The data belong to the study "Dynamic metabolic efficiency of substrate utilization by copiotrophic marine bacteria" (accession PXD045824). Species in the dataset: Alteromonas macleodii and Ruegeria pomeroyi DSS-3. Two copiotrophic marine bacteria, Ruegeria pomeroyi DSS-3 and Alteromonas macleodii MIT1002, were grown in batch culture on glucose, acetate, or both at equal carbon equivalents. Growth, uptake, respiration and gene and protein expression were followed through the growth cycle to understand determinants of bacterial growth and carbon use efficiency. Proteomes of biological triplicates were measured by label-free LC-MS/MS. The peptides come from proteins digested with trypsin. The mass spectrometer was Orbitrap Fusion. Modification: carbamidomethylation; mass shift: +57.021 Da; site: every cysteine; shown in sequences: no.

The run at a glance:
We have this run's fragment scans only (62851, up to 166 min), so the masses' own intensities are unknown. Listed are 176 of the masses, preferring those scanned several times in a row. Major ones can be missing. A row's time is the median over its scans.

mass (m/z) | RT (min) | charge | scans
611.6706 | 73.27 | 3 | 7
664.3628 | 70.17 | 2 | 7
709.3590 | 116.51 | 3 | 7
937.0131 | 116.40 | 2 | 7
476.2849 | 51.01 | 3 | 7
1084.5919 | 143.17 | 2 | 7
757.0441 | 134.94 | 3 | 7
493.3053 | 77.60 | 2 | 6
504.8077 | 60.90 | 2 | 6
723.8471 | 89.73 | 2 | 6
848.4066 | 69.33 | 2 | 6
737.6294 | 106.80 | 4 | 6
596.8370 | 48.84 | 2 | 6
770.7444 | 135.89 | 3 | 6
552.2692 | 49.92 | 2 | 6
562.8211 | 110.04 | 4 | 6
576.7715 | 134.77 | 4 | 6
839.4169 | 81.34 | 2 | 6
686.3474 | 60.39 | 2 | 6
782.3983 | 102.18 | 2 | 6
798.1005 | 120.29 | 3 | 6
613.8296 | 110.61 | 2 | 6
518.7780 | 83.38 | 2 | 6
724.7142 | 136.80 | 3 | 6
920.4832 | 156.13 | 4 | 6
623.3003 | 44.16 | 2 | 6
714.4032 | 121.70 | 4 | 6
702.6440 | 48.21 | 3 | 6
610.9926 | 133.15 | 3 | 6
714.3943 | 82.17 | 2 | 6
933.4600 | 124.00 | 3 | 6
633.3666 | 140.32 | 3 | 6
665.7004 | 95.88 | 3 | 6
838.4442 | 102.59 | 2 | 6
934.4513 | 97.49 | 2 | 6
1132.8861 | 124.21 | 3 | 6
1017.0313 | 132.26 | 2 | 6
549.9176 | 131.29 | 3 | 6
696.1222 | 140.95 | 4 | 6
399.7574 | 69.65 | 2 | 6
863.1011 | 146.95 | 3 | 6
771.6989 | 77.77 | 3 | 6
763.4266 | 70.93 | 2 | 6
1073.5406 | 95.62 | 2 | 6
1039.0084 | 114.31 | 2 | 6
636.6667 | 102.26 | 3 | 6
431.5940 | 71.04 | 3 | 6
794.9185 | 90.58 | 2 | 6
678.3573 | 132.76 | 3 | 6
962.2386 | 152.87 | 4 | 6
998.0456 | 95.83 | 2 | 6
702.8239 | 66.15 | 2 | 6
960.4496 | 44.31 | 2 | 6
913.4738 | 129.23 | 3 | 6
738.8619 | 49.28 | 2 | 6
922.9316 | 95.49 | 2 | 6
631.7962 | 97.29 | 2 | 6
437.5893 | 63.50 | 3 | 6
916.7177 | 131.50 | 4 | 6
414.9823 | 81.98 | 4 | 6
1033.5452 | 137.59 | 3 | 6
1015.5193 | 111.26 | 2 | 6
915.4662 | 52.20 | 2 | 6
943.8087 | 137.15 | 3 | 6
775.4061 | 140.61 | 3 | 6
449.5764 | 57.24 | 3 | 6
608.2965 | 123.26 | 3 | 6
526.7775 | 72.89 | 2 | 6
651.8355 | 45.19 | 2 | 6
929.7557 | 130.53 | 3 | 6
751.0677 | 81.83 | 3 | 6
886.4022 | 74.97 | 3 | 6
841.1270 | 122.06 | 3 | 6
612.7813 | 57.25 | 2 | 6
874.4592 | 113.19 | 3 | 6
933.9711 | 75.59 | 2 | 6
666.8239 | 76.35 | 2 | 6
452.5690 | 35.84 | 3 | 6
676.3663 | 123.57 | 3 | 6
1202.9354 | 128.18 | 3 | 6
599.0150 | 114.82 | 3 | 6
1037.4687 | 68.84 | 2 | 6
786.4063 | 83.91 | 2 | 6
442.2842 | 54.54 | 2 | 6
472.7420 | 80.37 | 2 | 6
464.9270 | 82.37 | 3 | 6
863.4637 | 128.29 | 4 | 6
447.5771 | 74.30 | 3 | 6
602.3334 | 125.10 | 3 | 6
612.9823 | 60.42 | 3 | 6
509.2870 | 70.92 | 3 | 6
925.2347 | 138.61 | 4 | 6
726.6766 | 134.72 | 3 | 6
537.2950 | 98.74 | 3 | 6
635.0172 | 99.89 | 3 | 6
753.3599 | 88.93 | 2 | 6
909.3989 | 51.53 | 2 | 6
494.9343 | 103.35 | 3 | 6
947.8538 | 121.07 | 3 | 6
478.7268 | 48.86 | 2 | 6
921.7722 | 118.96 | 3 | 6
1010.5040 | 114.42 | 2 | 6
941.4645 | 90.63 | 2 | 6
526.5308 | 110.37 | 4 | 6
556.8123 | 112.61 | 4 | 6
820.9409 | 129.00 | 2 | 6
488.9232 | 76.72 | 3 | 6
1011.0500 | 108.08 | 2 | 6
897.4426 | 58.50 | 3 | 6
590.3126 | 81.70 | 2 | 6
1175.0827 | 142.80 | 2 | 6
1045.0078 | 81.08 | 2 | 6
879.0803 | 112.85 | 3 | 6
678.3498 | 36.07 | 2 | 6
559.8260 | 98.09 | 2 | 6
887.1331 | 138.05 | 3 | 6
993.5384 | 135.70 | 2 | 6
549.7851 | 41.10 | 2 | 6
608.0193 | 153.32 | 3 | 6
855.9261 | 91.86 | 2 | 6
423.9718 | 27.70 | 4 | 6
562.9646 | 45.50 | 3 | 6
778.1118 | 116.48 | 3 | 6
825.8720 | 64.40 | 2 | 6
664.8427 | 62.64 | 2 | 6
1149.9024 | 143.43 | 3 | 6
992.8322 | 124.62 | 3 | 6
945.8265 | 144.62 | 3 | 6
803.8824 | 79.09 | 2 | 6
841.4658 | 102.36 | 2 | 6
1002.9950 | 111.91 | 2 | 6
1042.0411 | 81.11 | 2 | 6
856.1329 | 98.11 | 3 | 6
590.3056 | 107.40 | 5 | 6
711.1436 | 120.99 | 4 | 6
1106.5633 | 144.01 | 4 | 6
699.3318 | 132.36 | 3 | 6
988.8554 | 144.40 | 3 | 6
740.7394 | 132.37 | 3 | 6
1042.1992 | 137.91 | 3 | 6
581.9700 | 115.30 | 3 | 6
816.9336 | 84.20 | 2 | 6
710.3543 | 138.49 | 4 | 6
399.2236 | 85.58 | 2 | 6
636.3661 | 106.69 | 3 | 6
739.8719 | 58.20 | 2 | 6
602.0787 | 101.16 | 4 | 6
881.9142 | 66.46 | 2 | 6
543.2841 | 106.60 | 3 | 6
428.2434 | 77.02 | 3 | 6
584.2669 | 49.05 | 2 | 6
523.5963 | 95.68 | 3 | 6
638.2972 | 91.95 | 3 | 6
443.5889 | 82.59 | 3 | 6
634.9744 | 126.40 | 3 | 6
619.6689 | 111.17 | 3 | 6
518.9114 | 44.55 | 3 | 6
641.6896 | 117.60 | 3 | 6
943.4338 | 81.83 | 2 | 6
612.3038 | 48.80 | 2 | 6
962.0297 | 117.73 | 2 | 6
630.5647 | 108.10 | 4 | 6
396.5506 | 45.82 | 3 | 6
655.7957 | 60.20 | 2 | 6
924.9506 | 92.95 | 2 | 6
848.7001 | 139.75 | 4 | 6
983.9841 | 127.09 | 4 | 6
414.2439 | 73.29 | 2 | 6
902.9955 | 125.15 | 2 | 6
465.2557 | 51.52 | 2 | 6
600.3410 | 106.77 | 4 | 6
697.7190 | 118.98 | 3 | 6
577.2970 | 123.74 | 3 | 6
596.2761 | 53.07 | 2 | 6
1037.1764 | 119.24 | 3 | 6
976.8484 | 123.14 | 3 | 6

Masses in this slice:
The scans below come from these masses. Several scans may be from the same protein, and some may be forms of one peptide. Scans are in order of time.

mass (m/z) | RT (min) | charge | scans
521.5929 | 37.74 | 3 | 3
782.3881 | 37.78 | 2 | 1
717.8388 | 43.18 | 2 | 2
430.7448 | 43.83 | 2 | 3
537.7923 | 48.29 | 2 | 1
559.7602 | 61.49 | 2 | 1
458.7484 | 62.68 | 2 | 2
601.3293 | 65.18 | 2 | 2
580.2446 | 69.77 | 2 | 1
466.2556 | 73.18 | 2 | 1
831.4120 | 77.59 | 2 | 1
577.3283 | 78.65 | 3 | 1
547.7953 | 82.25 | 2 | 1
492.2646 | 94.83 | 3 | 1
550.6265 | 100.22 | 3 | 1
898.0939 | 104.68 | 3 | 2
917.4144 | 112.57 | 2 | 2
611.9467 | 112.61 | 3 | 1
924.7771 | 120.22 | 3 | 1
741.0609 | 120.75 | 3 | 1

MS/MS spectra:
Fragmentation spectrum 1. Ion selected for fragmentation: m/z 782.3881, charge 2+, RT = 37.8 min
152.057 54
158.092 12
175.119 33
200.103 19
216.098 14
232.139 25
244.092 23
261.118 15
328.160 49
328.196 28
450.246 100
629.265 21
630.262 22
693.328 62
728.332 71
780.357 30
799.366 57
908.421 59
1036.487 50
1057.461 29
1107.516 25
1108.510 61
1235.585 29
ID: KAQQAQQSGADAFGR isolated at M+1 0.99
Source protein: Glycosyltransferase (SPO3512, Q5LMQ1)
Peak assignments:
158.09	y1-NH3
175.12	y1
200.10	internal AQ
216.10	internal QS
232.14	y2
244.09	internal GAD
328.16	internal AQQ
328.20	b3
450.25	y4
693.33	y7
780.36	y8
908.42	y9
1036.49	y10
1107.52	y11
1108.51	y11 iso1
1235.59	y12

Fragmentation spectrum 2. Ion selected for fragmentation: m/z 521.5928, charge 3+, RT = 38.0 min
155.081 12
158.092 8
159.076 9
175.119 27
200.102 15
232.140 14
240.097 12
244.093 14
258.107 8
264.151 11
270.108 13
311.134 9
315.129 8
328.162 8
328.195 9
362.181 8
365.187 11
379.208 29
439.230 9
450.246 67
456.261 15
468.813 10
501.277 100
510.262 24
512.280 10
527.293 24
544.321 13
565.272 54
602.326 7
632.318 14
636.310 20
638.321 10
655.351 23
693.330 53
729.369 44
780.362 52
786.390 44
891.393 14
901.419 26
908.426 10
ID: KAQQAQQSGADAFGR 0.99
Source protein: Glycosyltransferase (SPO3512, Q5LMQ1)
Peak assignments:
158.09	y1-NH3
175.12	y1
200.10	internal AQ
232.14	y2
244.09	internal GAD
258.11	internal ADA
264.15	b5^2
315.13	internal GADA
328.16	internal AQQ
328.20	b3
362.18	y3-NH3
379.21	y3
439.23	b4-NH3
450.25	y4
456.26	b4
510.26	b5-NH3
527.29	b5
565.27	y5
636.31	y6
638.32	b6-NH3
655.35	b6
693.33	y7
780.36	y8
891.39	y9-NH3
908.43	y9

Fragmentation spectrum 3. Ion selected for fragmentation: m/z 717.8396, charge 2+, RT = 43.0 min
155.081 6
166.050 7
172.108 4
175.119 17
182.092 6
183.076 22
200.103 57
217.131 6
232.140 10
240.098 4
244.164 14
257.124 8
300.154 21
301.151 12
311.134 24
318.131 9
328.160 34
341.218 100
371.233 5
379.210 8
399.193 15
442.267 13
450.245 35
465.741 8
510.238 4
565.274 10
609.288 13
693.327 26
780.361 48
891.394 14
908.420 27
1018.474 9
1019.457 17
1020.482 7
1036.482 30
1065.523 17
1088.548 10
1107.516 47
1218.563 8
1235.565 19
Relative to scan 2, this peptide measures about 128.09 Da lighter. Recurring here: that scan's y1, y2, y3, y4, y5, y7, y8 and y9. Shifted by that mass: scan 2's b3 to 200.10 (b2 here), b4 to 328.16 (b3 here), b5 to 399.19 (b4 here).
ID: AQQAQQSGADAFGR 0.99
Source protein: Glycosyltransferase (SPO3512, Q5LMQ1)
Peak assignments:
172.11	a2
175.12	y1
182.09	b2-H2O
183.08	b2-NH3
200.10	b2
232.14	y2
257.12	internal QQ
311.13	b3-NH3
328.16	b3
379.21	y3
399.19	b4
450.25	y4
565.27	y5
609.29	y12-H2O^2
693.33	y7
780.36	y8
891.39	y9-NH3
908.42	y9
1018.47	y10-H2O
1019.46	y10-NH3
1036.48	y10
1107.52	y11
1235.57	y12

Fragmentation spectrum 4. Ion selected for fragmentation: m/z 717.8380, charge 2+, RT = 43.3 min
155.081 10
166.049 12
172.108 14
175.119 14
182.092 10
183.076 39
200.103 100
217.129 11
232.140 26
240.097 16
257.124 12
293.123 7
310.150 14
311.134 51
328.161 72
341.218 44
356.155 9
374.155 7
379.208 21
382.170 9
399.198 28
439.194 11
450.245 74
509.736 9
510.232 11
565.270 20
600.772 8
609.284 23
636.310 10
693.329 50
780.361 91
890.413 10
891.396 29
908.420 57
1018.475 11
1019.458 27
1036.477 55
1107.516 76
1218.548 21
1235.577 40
The same precursor as scan 3 and at about the same time. Shared peaks include that scan's y4, y5, y7, y8, y9, y10, y11 and y12.
ID: AQQAQQSGADAFGR 0.99
Source protein: Glycosyltransferase (SPO3512, Q5LMQ1)
Peak assignments:
172.11	a2
175.12	y1
182.09	b2-H2O
183.08	b2-NH3
200.10	b2
232.14	y2
257.12	internal QQ
310.15	b3-H2O
311.13	b3-NH3
328.16	b3
379.21	y3
382.17	b4-NH3
399.20	b4
450.25	y4
509.74	y10-H2O^2
510.23	b5-NH3
565.27	y5
609.28	y12-H2O^2
636.31	y6
693.33	y7
780.36	y8
890.41	y9-H2O
891.40	y9-NH3
908.42	y9
1018.48	y10-H2O
1019.46	y10-NH3
1036.48	y10
1107.52	y11
1218.55	y12-NH3
1235.58	y12

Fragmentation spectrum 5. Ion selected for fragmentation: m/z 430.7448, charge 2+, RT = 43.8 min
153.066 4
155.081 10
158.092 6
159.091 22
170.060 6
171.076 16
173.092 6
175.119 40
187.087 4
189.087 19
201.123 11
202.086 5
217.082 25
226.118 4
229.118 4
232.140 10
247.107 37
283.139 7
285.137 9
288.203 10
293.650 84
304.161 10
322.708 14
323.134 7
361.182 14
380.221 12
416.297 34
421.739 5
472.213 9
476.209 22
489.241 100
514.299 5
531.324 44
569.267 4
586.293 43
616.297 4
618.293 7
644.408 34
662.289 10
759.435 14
ID: TDLDKLR 0.99
Source protein: Phosphatase, Ppx/GppA family (SPO1117, Q5LUD7)
Peak assignments:
158.09	y1-NH3
175.12	y1
189.09	a2
217.08	b2
288.20	y2
322.71	y5^2
380.22	y6^2
416.30	y3
421.74	p-H2O^2
514.30	y4-NH3
531.32	y4
644.41	y5
759.44	y6

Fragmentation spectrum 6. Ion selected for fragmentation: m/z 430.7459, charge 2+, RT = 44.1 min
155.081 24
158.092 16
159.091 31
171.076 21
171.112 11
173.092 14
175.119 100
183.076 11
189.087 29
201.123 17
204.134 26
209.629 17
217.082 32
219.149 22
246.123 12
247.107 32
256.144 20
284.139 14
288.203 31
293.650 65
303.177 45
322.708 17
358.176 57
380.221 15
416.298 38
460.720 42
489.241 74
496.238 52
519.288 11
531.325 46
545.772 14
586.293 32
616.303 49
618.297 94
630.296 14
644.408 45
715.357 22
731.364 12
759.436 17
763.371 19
The same precursor as scan 5 and at about the same time. Recurring here: scan 5's y1, y2, y3, y4, y5, y5^2, y6 and y6^2.
ID: TDLDKLR 0.99
Source protein: Phosphatase, Ppx/GppA family (SPO1117, Q5LUD7)
Peak assignments:
158.09	y1-NH3
175.12	y1
189.09	a2
217.08	b2
288.20	y2
322.71	y5^2
380.22	y6^2
416.30	y3
531.33	y4
644.41	y5
759.44	y6

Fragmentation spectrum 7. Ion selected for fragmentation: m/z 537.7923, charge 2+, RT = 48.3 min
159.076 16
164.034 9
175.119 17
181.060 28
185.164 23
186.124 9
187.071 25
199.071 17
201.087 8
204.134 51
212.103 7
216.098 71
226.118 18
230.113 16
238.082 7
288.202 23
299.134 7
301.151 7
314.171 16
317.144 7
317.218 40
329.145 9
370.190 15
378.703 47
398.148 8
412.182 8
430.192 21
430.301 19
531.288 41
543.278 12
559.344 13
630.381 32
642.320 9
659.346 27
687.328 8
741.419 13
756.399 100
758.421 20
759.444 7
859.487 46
ID: SQTQAEILGK 0.99
Source protein: Phosphatase, Ppx/GppA family (SPO1117, Q5LUD7)
Peak assignments:
186.12	y2-H2O
199.07	b2-NH3
204.13	y2
216.10	b2
299.13	b3-H2O
301.15	internal TQA
314.17	internal AEI
317.14	b3
317.22	y3
329.15	internal QAE
430.19	internal TQAE
430.30	y4
559.34	y5
630.38	y6
741.42	y7-NH3
859.49	y8

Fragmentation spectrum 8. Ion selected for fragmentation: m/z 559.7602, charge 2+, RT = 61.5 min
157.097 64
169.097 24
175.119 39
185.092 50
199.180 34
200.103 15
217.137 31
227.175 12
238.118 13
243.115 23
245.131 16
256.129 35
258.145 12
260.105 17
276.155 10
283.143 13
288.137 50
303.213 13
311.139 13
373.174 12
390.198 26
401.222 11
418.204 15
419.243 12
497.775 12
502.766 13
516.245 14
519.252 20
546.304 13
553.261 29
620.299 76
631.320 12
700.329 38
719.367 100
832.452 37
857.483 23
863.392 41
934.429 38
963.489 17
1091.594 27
ID: SPAYFYNEK 0.99
Source protein: Phosphatase, Ppx/GppA family (SPO1117, Q5LUD7)
Peak assignments:
157.10	a2
185.09	b2
238.12	b3-H2O
256.13	b3
258.15	y2-H2O
276.16	y2
373.17	y3-NH3
390.20	y3
516.25	y8^2
553.26	y4
700.33	y5
863.39	y6
934.43	y7
Probably co-isolated: GVMIVTTGADR, charge 2, m/z 560.29; its peaks: y1 175.12, b3 288.14, b4 401.22, y4 418.20, y5 519.25, y6 620.30, y7 719.37, y8 832.45, y9 963.49

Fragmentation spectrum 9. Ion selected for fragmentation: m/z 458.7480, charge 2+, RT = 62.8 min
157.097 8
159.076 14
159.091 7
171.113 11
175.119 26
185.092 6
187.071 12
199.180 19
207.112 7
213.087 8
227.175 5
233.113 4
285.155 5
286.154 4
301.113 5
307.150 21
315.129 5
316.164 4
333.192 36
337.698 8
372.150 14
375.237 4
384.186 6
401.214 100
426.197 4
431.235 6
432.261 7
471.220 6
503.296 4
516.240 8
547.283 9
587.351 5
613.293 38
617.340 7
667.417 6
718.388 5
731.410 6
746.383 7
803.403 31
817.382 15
ID: LGENAVWK 0.99
Source protein: DNA polymerase III subunit epsilon (dnaQ, Q5LLN3)
Peak assignments:
159.09	imm W
171.11	b2
285.16	internal NAV
301.11	internal GEN
315.13	internal ENA
316.16	y2-NH3
333.19	y2
372.15	internal GENA
432.26	y3
503.30	y4
617.34	y5
746.38	y6
803.40	y7
Probably co-isolated: VGFPDPER, charge 2, m/z 458.73; its peaks: b2 157.10, y1 175.12, y3 401.21, y4 516.24, b6 613.29, y7 817.38

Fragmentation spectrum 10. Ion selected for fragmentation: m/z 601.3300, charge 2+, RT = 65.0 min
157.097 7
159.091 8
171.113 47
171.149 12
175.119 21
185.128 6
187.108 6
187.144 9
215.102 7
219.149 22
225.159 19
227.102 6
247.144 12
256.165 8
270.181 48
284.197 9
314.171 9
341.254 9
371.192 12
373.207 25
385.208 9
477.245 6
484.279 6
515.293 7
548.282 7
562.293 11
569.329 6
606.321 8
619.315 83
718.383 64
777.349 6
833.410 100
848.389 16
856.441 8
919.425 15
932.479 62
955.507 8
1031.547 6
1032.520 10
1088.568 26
ID: IGVVDVGSNSVR 0.99
Source protein: Phosphatase, Ppx/GppA family (SPO1117, Q5LUD7)
Peak assignments:
157.10	internal GV
171.11	b2
175.12	y1
187.11	internal SV
215.10	internal VD
256.17	internal GVV
270.18	b3
314.17	internal VVD
371.19	internal GVVD
484.28	b5
562.29	y5
619.32	y6
718.38	y7
833.41	y8
932.48	y9
1031.55	y10
1088.57	y11

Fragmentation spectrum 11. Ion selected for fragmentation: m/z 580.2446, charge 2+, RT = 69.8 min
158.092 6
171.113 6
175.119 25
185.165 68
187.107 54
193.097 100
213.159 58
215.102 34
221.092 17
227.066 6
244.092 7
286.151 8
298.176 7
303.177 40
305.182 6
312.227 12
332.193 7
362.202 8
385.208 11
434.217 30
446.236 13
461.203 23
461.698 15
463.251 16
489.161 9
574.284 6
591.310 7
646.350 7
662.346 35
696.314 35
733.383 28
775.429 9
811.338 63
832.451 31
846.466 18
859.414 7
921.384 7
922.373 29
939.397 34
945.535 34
ID: GYQDDFMGAR 0.99
Source protein: Glycosyltransferase (SPO3512, Q5LMQ1)
Peak assignments:
158.09	y1-NH3
175.12	y1
193.10	a2
221.09	b2
244.09	internal QD
286.15	y3-NH3
303.18	y3
434.22	y4
696.31	y6
811.34	y7
921.38	y8-H2O
922.37	y8-NH3
939.40	y8
Probably co-isolated: DVLGIAQTGTGK, charge 2, m/z 580.32; its peaks: b2 215.10, y3 305.18, y4 362.20, b4 385.21, y5 463.25, y6 591.31, y7 662.35, y8 775.43, y9 832.45, y10 945.54

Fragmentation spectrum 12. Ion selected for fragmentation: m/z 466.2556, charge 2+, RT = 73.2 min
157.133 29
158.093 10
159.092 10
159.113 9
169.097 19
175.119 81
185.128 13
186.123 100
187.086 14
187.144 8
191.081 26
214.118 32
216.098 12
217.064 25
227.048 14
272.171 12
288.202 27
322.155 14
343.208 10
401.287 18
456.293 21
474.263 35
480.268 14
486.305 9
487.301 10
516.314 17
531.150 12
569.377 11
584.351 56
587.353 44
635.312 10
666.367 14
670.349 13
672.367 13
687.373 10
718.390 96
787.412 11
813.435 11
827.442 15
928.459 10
ID: NVMLGLER 0.99
Source protein: Glycine betaine/proline ABC transporter, permease protein (SPO1133, Q5LUC1)
Peak assignments:
158.09	y1-NH3
175.12	y1
186.12	a2
214.12	b2
474.26	y4
587.35	y5
718.39	y6

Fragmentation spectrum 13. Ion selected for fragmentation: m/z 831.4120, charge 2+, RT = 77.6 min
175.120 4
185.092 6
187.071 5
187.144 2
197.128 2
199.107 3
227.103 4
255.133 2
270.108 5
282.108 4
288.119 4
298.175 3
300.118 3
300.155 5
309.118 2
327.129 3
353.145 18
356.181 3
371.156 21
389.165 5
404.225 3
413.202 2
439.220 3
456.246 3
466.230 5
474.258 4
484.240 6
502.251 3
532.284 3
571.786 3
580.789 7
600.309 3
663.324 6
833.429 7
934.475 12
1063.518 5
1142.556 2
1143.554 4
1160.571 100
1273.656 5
ID: ADTTLPETGLMQTQR 0.99
Source protein: Glycosyltransferase (SPO3512, Q5LMQ1)
Peak assignments:
175.12	y1
187.07	b2
199.11	internal PE-CO
227.10	internal PE
270.11	b3-H2O
288.12	b3
371.16	b4-H2O
389.17	b4
404.23	y3
474.26	a5
484.24	b5-H2O
502.25	b5
532.28	y4
571.79	y10-H2O^2
580.79	y10^2
663.32	y5
833.43	y7
934.48	y8
1063.52	y9
1142.56	y10-H2O
1143.55	y10-NH3
1160.57	y10
1273.66	y11

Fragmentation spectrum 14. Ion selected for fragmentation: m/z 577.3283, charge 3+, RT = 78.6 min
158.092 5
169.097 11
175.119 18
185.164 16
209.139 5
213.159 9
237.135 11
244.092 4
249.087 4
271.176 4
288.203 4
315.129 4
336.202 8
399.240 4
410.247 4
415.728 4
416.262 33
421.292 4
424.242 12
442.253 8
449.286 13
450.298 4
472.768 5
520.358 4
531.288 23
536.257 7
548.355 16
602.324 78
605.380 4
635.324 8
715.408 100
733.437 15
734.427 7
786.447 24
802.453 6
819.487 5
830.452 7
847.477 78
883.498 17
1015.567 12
ID: LVVHVGQNPAIADQLR 0.99
Source protein: Glycosyltransferase (SPO3512, Q5LMQ1)
Peak assignments:
158.09	y1-NH3
169.10	internal PA
175.12	y1
185.16	a2
209.14	internal VH-CO
213.16	b2
237.14	internal VH
244.09	internal DQ
271.18	y2-NH3
288.20	y2
315.13	internal ADQ
336.20	internal VVH
415.73	b8-NH3^2
416.26	y3
421.29	a4
424.24	b8^2
442.25	y8^2
449.29	b4
472.77	b9^2
520.36	a5
531.29	y4
548.36	b5
602.32	y5
605.38	b6
715.41	y6
733.44	b7
786.45	y7
819.49	a8
830.45	b8-NH3
847.48	b8
883.50	y8
1015.57	b10

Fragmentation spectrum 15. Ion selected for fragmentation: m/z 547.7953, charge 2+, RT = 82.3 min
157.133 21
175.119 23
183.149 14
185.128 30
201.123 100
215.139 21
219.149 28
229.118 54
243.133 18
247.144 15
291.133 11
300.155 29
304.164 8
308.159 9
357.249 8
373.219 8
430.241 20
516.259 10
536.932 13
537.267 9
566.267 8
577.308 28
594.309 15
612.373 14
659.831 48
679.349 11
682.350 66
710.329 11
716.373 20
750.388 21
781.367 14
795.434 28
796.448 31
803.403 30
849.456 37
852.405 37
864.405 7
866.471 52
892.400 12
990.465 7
ID: DIAISSYGIR 0.90
Source protein: Phosphatase, Ppx/GppA family (SPO1117, Q5LUD7)
Peak assignments:
157.13	internal IA-CO
175.12	y1
185.13	internal IA
201.12	a2
229.12	b2
300.16	b3
577.31	y5-H2O
682.35	y6
795.43	y7
866.47	y8

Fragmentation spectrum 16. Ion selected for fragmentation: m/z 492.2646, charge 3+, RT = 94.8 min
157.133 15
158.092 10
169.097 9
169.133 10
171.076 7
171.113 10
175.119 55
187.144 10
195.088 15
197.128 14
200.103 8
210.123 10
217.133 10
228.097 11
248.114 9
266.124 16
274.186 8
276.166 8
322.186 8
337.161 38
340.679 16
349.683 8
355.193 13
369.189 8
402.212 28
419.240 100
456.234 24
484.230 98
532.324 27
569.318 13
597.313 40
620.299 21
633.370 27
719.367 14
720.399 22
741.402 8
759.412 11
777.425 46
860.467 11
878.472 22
ID: HGAAFLTGSTLPFR 0.99
Source protein: Glycosyltransferase (SPO3512, Q5LMQ1)
Peak assignments:
158.09	y1-NH3
175.12	y1
195.09	b2
200.10	internal GAA
210.12	y3^2
248.11	b3-H2O
266.12	b3
322.19	y2
337.16	b4
340.68	b7-H2O^2
349.68	b7^2
369.19	b8-H2O^2
402.21	y3-NH3
419.24	y3
456.23	a5
484.23	b5
532.32	y4
569.32	a6
597.31	b6
633.37	y5
720.40	y6
759.41	y7-H2O
777.43	y7
860.47	y8-H2O
878.47	y8

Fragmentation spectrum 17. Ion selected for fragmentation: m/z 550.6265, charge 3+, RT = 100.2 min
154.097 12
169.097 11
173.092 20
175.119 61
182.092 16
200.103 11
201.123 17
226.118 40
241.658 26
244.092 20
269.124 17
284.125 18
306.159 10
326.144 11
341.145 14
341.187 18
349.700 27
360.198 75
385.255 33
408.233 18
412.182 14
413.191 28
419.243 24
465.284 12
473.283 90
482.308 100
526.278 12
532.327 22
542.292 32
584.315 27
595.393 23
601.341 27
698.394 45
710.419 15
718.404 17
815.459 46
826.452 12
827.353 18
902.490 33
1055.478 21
ID: FQHLADDLDLPPLR 0.99
Source protein: Phosphatase, Ppx/GppA family (SPO1117, Q5LUD7)
Peak assignments:
175.12	y1
241.66	y4^2
385.26	y3
413.19	b3
465.28	y4-NH3
482.31	y4
526.28	b4
595.39	y5
710.42	y6
1055.48	b9

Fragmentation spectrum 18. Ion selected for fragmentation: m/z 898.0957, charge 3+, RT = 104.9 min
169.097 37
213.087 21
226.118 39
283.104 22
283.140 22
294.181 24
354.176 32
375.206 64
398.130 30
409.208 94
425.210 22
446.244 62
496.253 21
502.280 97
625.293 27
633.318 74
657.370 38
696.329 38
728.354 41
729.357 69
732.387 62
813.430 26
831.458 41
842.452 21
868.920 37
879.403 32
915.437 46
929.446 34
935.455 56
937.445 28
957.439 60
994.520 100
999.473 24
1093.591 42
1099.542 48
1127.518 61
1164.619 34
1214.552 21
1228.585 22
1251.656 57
ID: unidentified
Several fragments fit a peptide of similar m/z: EGNDQSAVYVVMPMRV, charge 2, m/z 897.93; its peaks: y4 502.28, y5 633.32, y6 732.39, y7 831.46, y8 994.52, y9 1093.59, y11 1251.66

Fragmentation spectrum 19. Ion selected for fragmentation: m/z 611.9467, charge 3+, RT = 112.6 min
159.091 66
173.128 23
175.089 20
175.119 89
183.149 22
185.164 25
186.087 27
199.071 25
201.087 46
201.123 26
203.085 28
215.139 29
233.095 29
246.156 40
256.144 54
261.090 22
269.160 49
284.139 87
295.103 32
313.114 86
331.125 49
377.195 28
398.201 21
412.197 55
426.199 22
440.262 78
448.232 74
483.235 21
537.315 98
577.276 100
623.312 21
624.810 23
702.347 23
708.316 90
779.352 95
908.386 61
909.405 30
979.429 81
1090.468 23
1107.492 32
ID: ESNLPWQAEAMEAMAR 0.99
Source protein: Glycosyltransferase (SPO3512, Q5LMQ1)
Peak assignments:
159.09	imm W
175.09	internal AM-CO
175.12	y1
199.07	b2-H2O
201.09	internal AE
203.09	internal AM
233.10	internal ME-CO
246.16	y2
256.14	internal PW-CO
261.09	internal ME
284.14	internal PW
313.11	b3-H2O
331.13	b3
377.20	y3
412.20	internal PWQ
426.20	b4-H2O
448.23	y4
483.24	internal PWQA
577.28	y5
708.32	y6
779.35	y7
908.39	y8
909.41	b8-NH3
979.43	y9
1090.47	y10-NH3
1107.49	y10

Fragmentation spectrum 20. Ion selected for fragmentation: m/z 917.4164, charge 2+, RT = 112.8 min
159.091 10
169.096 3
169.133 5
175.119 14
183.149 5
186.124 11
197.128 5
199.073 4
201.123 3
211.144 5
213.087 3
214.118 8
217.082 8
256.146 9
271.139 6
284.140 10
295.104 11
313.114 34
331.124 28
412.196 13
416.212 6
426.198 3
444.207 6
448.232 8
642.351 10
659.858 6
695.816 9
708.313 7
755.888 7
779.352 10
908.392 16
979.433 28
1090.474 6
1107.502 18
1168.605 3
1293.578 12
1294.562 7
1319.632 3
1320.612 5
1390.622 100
The same neutral mass as scan 19, in a different charge state and at about the same time. Recurring here: scan 19's b3, y1, y4, y6, y7, y8, y9 and y10.
ID: ESNLPWQAEAMEAMAR 0.99
Source protein: Glycosyltransferase (SPO3512, Q5LMQ1)
Peak assignments:
159.09	imm W
175.12	y1
183.15	internal LP-CO
199.07	b2-H2O
211.14	internal LP
217.08	b2
256.15	internal PW-CO
284.14	internal PW
313.11	b3-H2O
331.12	b3
412.20	internal PWQ
416.21	a4
426.20	b4-H2O
444.21	b4
448.23	y4
695.82	y12^2
708.31	y6
779.35	y7
908.39	y8
979.43	y9
1090.47	y10-NH3
1107.50	y10
1293.58	y11
1390.62	y12

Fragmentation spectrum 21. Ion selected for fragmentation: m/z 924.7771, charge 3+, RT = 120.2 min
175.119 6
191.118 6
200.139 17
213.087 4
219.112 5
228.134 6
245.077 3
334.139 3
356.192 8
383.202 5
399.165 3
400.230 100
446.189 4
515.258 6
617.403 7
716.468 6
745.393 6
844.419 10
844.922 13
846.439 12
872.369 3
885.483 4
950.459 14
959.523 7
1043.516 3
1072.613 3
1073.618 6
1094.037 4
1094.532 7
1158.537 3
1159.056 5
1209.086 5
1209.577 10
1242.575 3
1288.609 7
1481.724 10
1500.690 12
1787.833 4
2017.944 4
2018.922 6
ID: NLQTETSVPDWGPFGRPLFDDPGAR 0.90
Source protein: Phosphatase, Ppx/GppA family (SPO1117, Q5LUD7)
Peak assignments:
175.12	y1
200.14	a2
213.09	internal PD
228.13	b2
356.19	b3
383.20	y4-NH3
399.17	internal PDW
400.23	y4
515.26	y5
844.42	y15^2
844.92	y15^2 iso1
950.46	y17^2
1043.52	y19^2
1094.04	y20^2
1094.53	y20^2 iso1
1209.09	y22^2
Probably co-isolated: SAEAAAAVRDANDLTNELLTSNAANLR, charge 3, m/z 924.47; its peaks: y7 745.39, y8 846.44, y9 959.52, y10 1072.61, b13 1242.58

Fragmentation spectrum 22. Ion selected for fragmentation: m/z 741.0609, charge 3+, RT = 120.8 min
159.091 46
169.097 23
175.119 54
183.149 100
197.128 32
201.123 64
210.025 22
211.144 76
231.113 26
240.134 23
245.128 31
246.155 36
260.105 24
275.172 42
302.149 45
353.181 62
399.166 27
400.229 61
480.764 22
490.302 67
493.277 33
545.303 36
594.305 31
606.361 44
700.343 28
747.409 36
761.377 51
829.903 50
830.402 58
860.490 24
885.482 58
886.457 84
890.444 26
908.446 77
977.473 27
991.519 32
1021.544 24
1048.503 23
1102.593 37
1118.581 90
ID: LELHLPQEAAPLFSEVAEAR isolated at M+1 0.99
Source protein: Phosphatase, Ppx/GppA family (SPO1117, Q5LUD7)
Peak assignments:
175.12	y1
240.13	internal AAP
246.16	y2
480.76	b8^2
493.28	b4
545.30	y5
606.36	b5
761.38	y7
890.44	y8-H2O
908.45	y8
1102.59	b10
1118.58	y10

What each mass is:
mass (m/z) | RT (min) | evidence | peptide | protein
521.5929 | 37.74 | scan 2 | KAQQAQQSGADAFGR | Glycosyltransferase (Q5LMQ1)
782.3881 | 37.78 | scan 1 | KAQQAQQSGADAFGR isolated at M+1 | Glycosyltransferase (Q5LMQ1)
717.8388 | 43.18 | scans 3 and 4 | AQQAQQSGADAFGR | Glycosyltransferase (Q5LMQ1)
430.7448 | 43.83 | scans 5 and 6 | TDLDKLR | Phosphatase, Ppx/GppA family (Q5LUD7)
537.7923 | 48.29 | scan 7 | SQTQAEILGK | Phosphatase, Ppx/GppA family (Q5LUD7)
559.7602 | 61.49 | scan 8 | SPAYFYNEK | Phosphatase, Ppx/GppA family (Q5LUD7)
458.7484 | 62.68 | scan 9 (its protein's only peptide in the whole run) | LGENAVWK | dnaQ (rests on one peptide)
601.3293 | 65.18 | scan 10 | IGVVDVGSNSVR | Phosphatase, Ppx/GppA family (Q5LUD7)
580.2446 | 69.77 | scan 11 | GYQDDFMGAR | Glycosyltransferase (Q5LMQ1)
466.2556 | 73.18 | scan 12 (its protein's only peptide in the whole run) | NVMLGLER | Glycine betaine/proline ABC transporter, permease protein (Q5LUC1) (rests on one peptide)
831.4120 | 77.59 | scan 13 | ADTTLPETGLMQTQR | Glycosyltransferase (Q5LMQ1)
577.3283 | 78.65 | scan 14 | LVVHVGQNPAIADQLR | Glycosyltransferase (Q5LMQ1)
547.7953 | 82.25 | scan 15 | DIAISSYGIR | Phosphatase, Ppx/GppA family (Q5LUD7)
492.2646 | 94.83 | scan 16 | HGAAFLTGSTLPFR | Glycosyltransferase (Q5LMQ1)
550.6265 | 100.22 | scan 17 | FQHLADDLDLPPLR | Phosphatase, Ppx/GppA family (Q5LUD7)
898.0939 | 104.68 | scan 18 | unassigned | -
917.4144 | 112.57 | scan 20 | ESNLPWQAEAMEAMAR | Glycosyltransferase (Q5LMQ1)
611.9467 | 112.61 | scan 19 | ESNLPWQAEAMEAMAR | Glycosyltransferase (Q5LMQ1)
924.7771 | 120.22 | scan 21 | NLQTETSVPDWGPFGRPLFDDPGAR | Phosphatase, Ppx/GppA family (Q5LUD7)
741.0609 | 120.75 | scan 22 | LELHLPQEAAPLFSEVAEAR isolated at M+1 | Phosphatase, Ppx/GppA family (Q5LUD7)

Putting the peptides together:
- Scans 1, 2, 3, 4, 11, 13, 14, 16, 19 and 20: 7 peptides of Glycosyltransferase (SPO3512, Q5LMQ1). These scans cover residues 44-59, 112-156, 171-185 and 243-252 of its 283 residues.
- Scans 5, 6, 7, 8, 10, 15, 17, 21 and 22: 8 peptides of Phosphatase, Ppx/GppA family (SPO1117, Q5LUD7). These scans cover residues 2-26, 31-42, 52-60, 90-103, 266-272, 303-312, 440-449 and 477-496 of its 514 residues.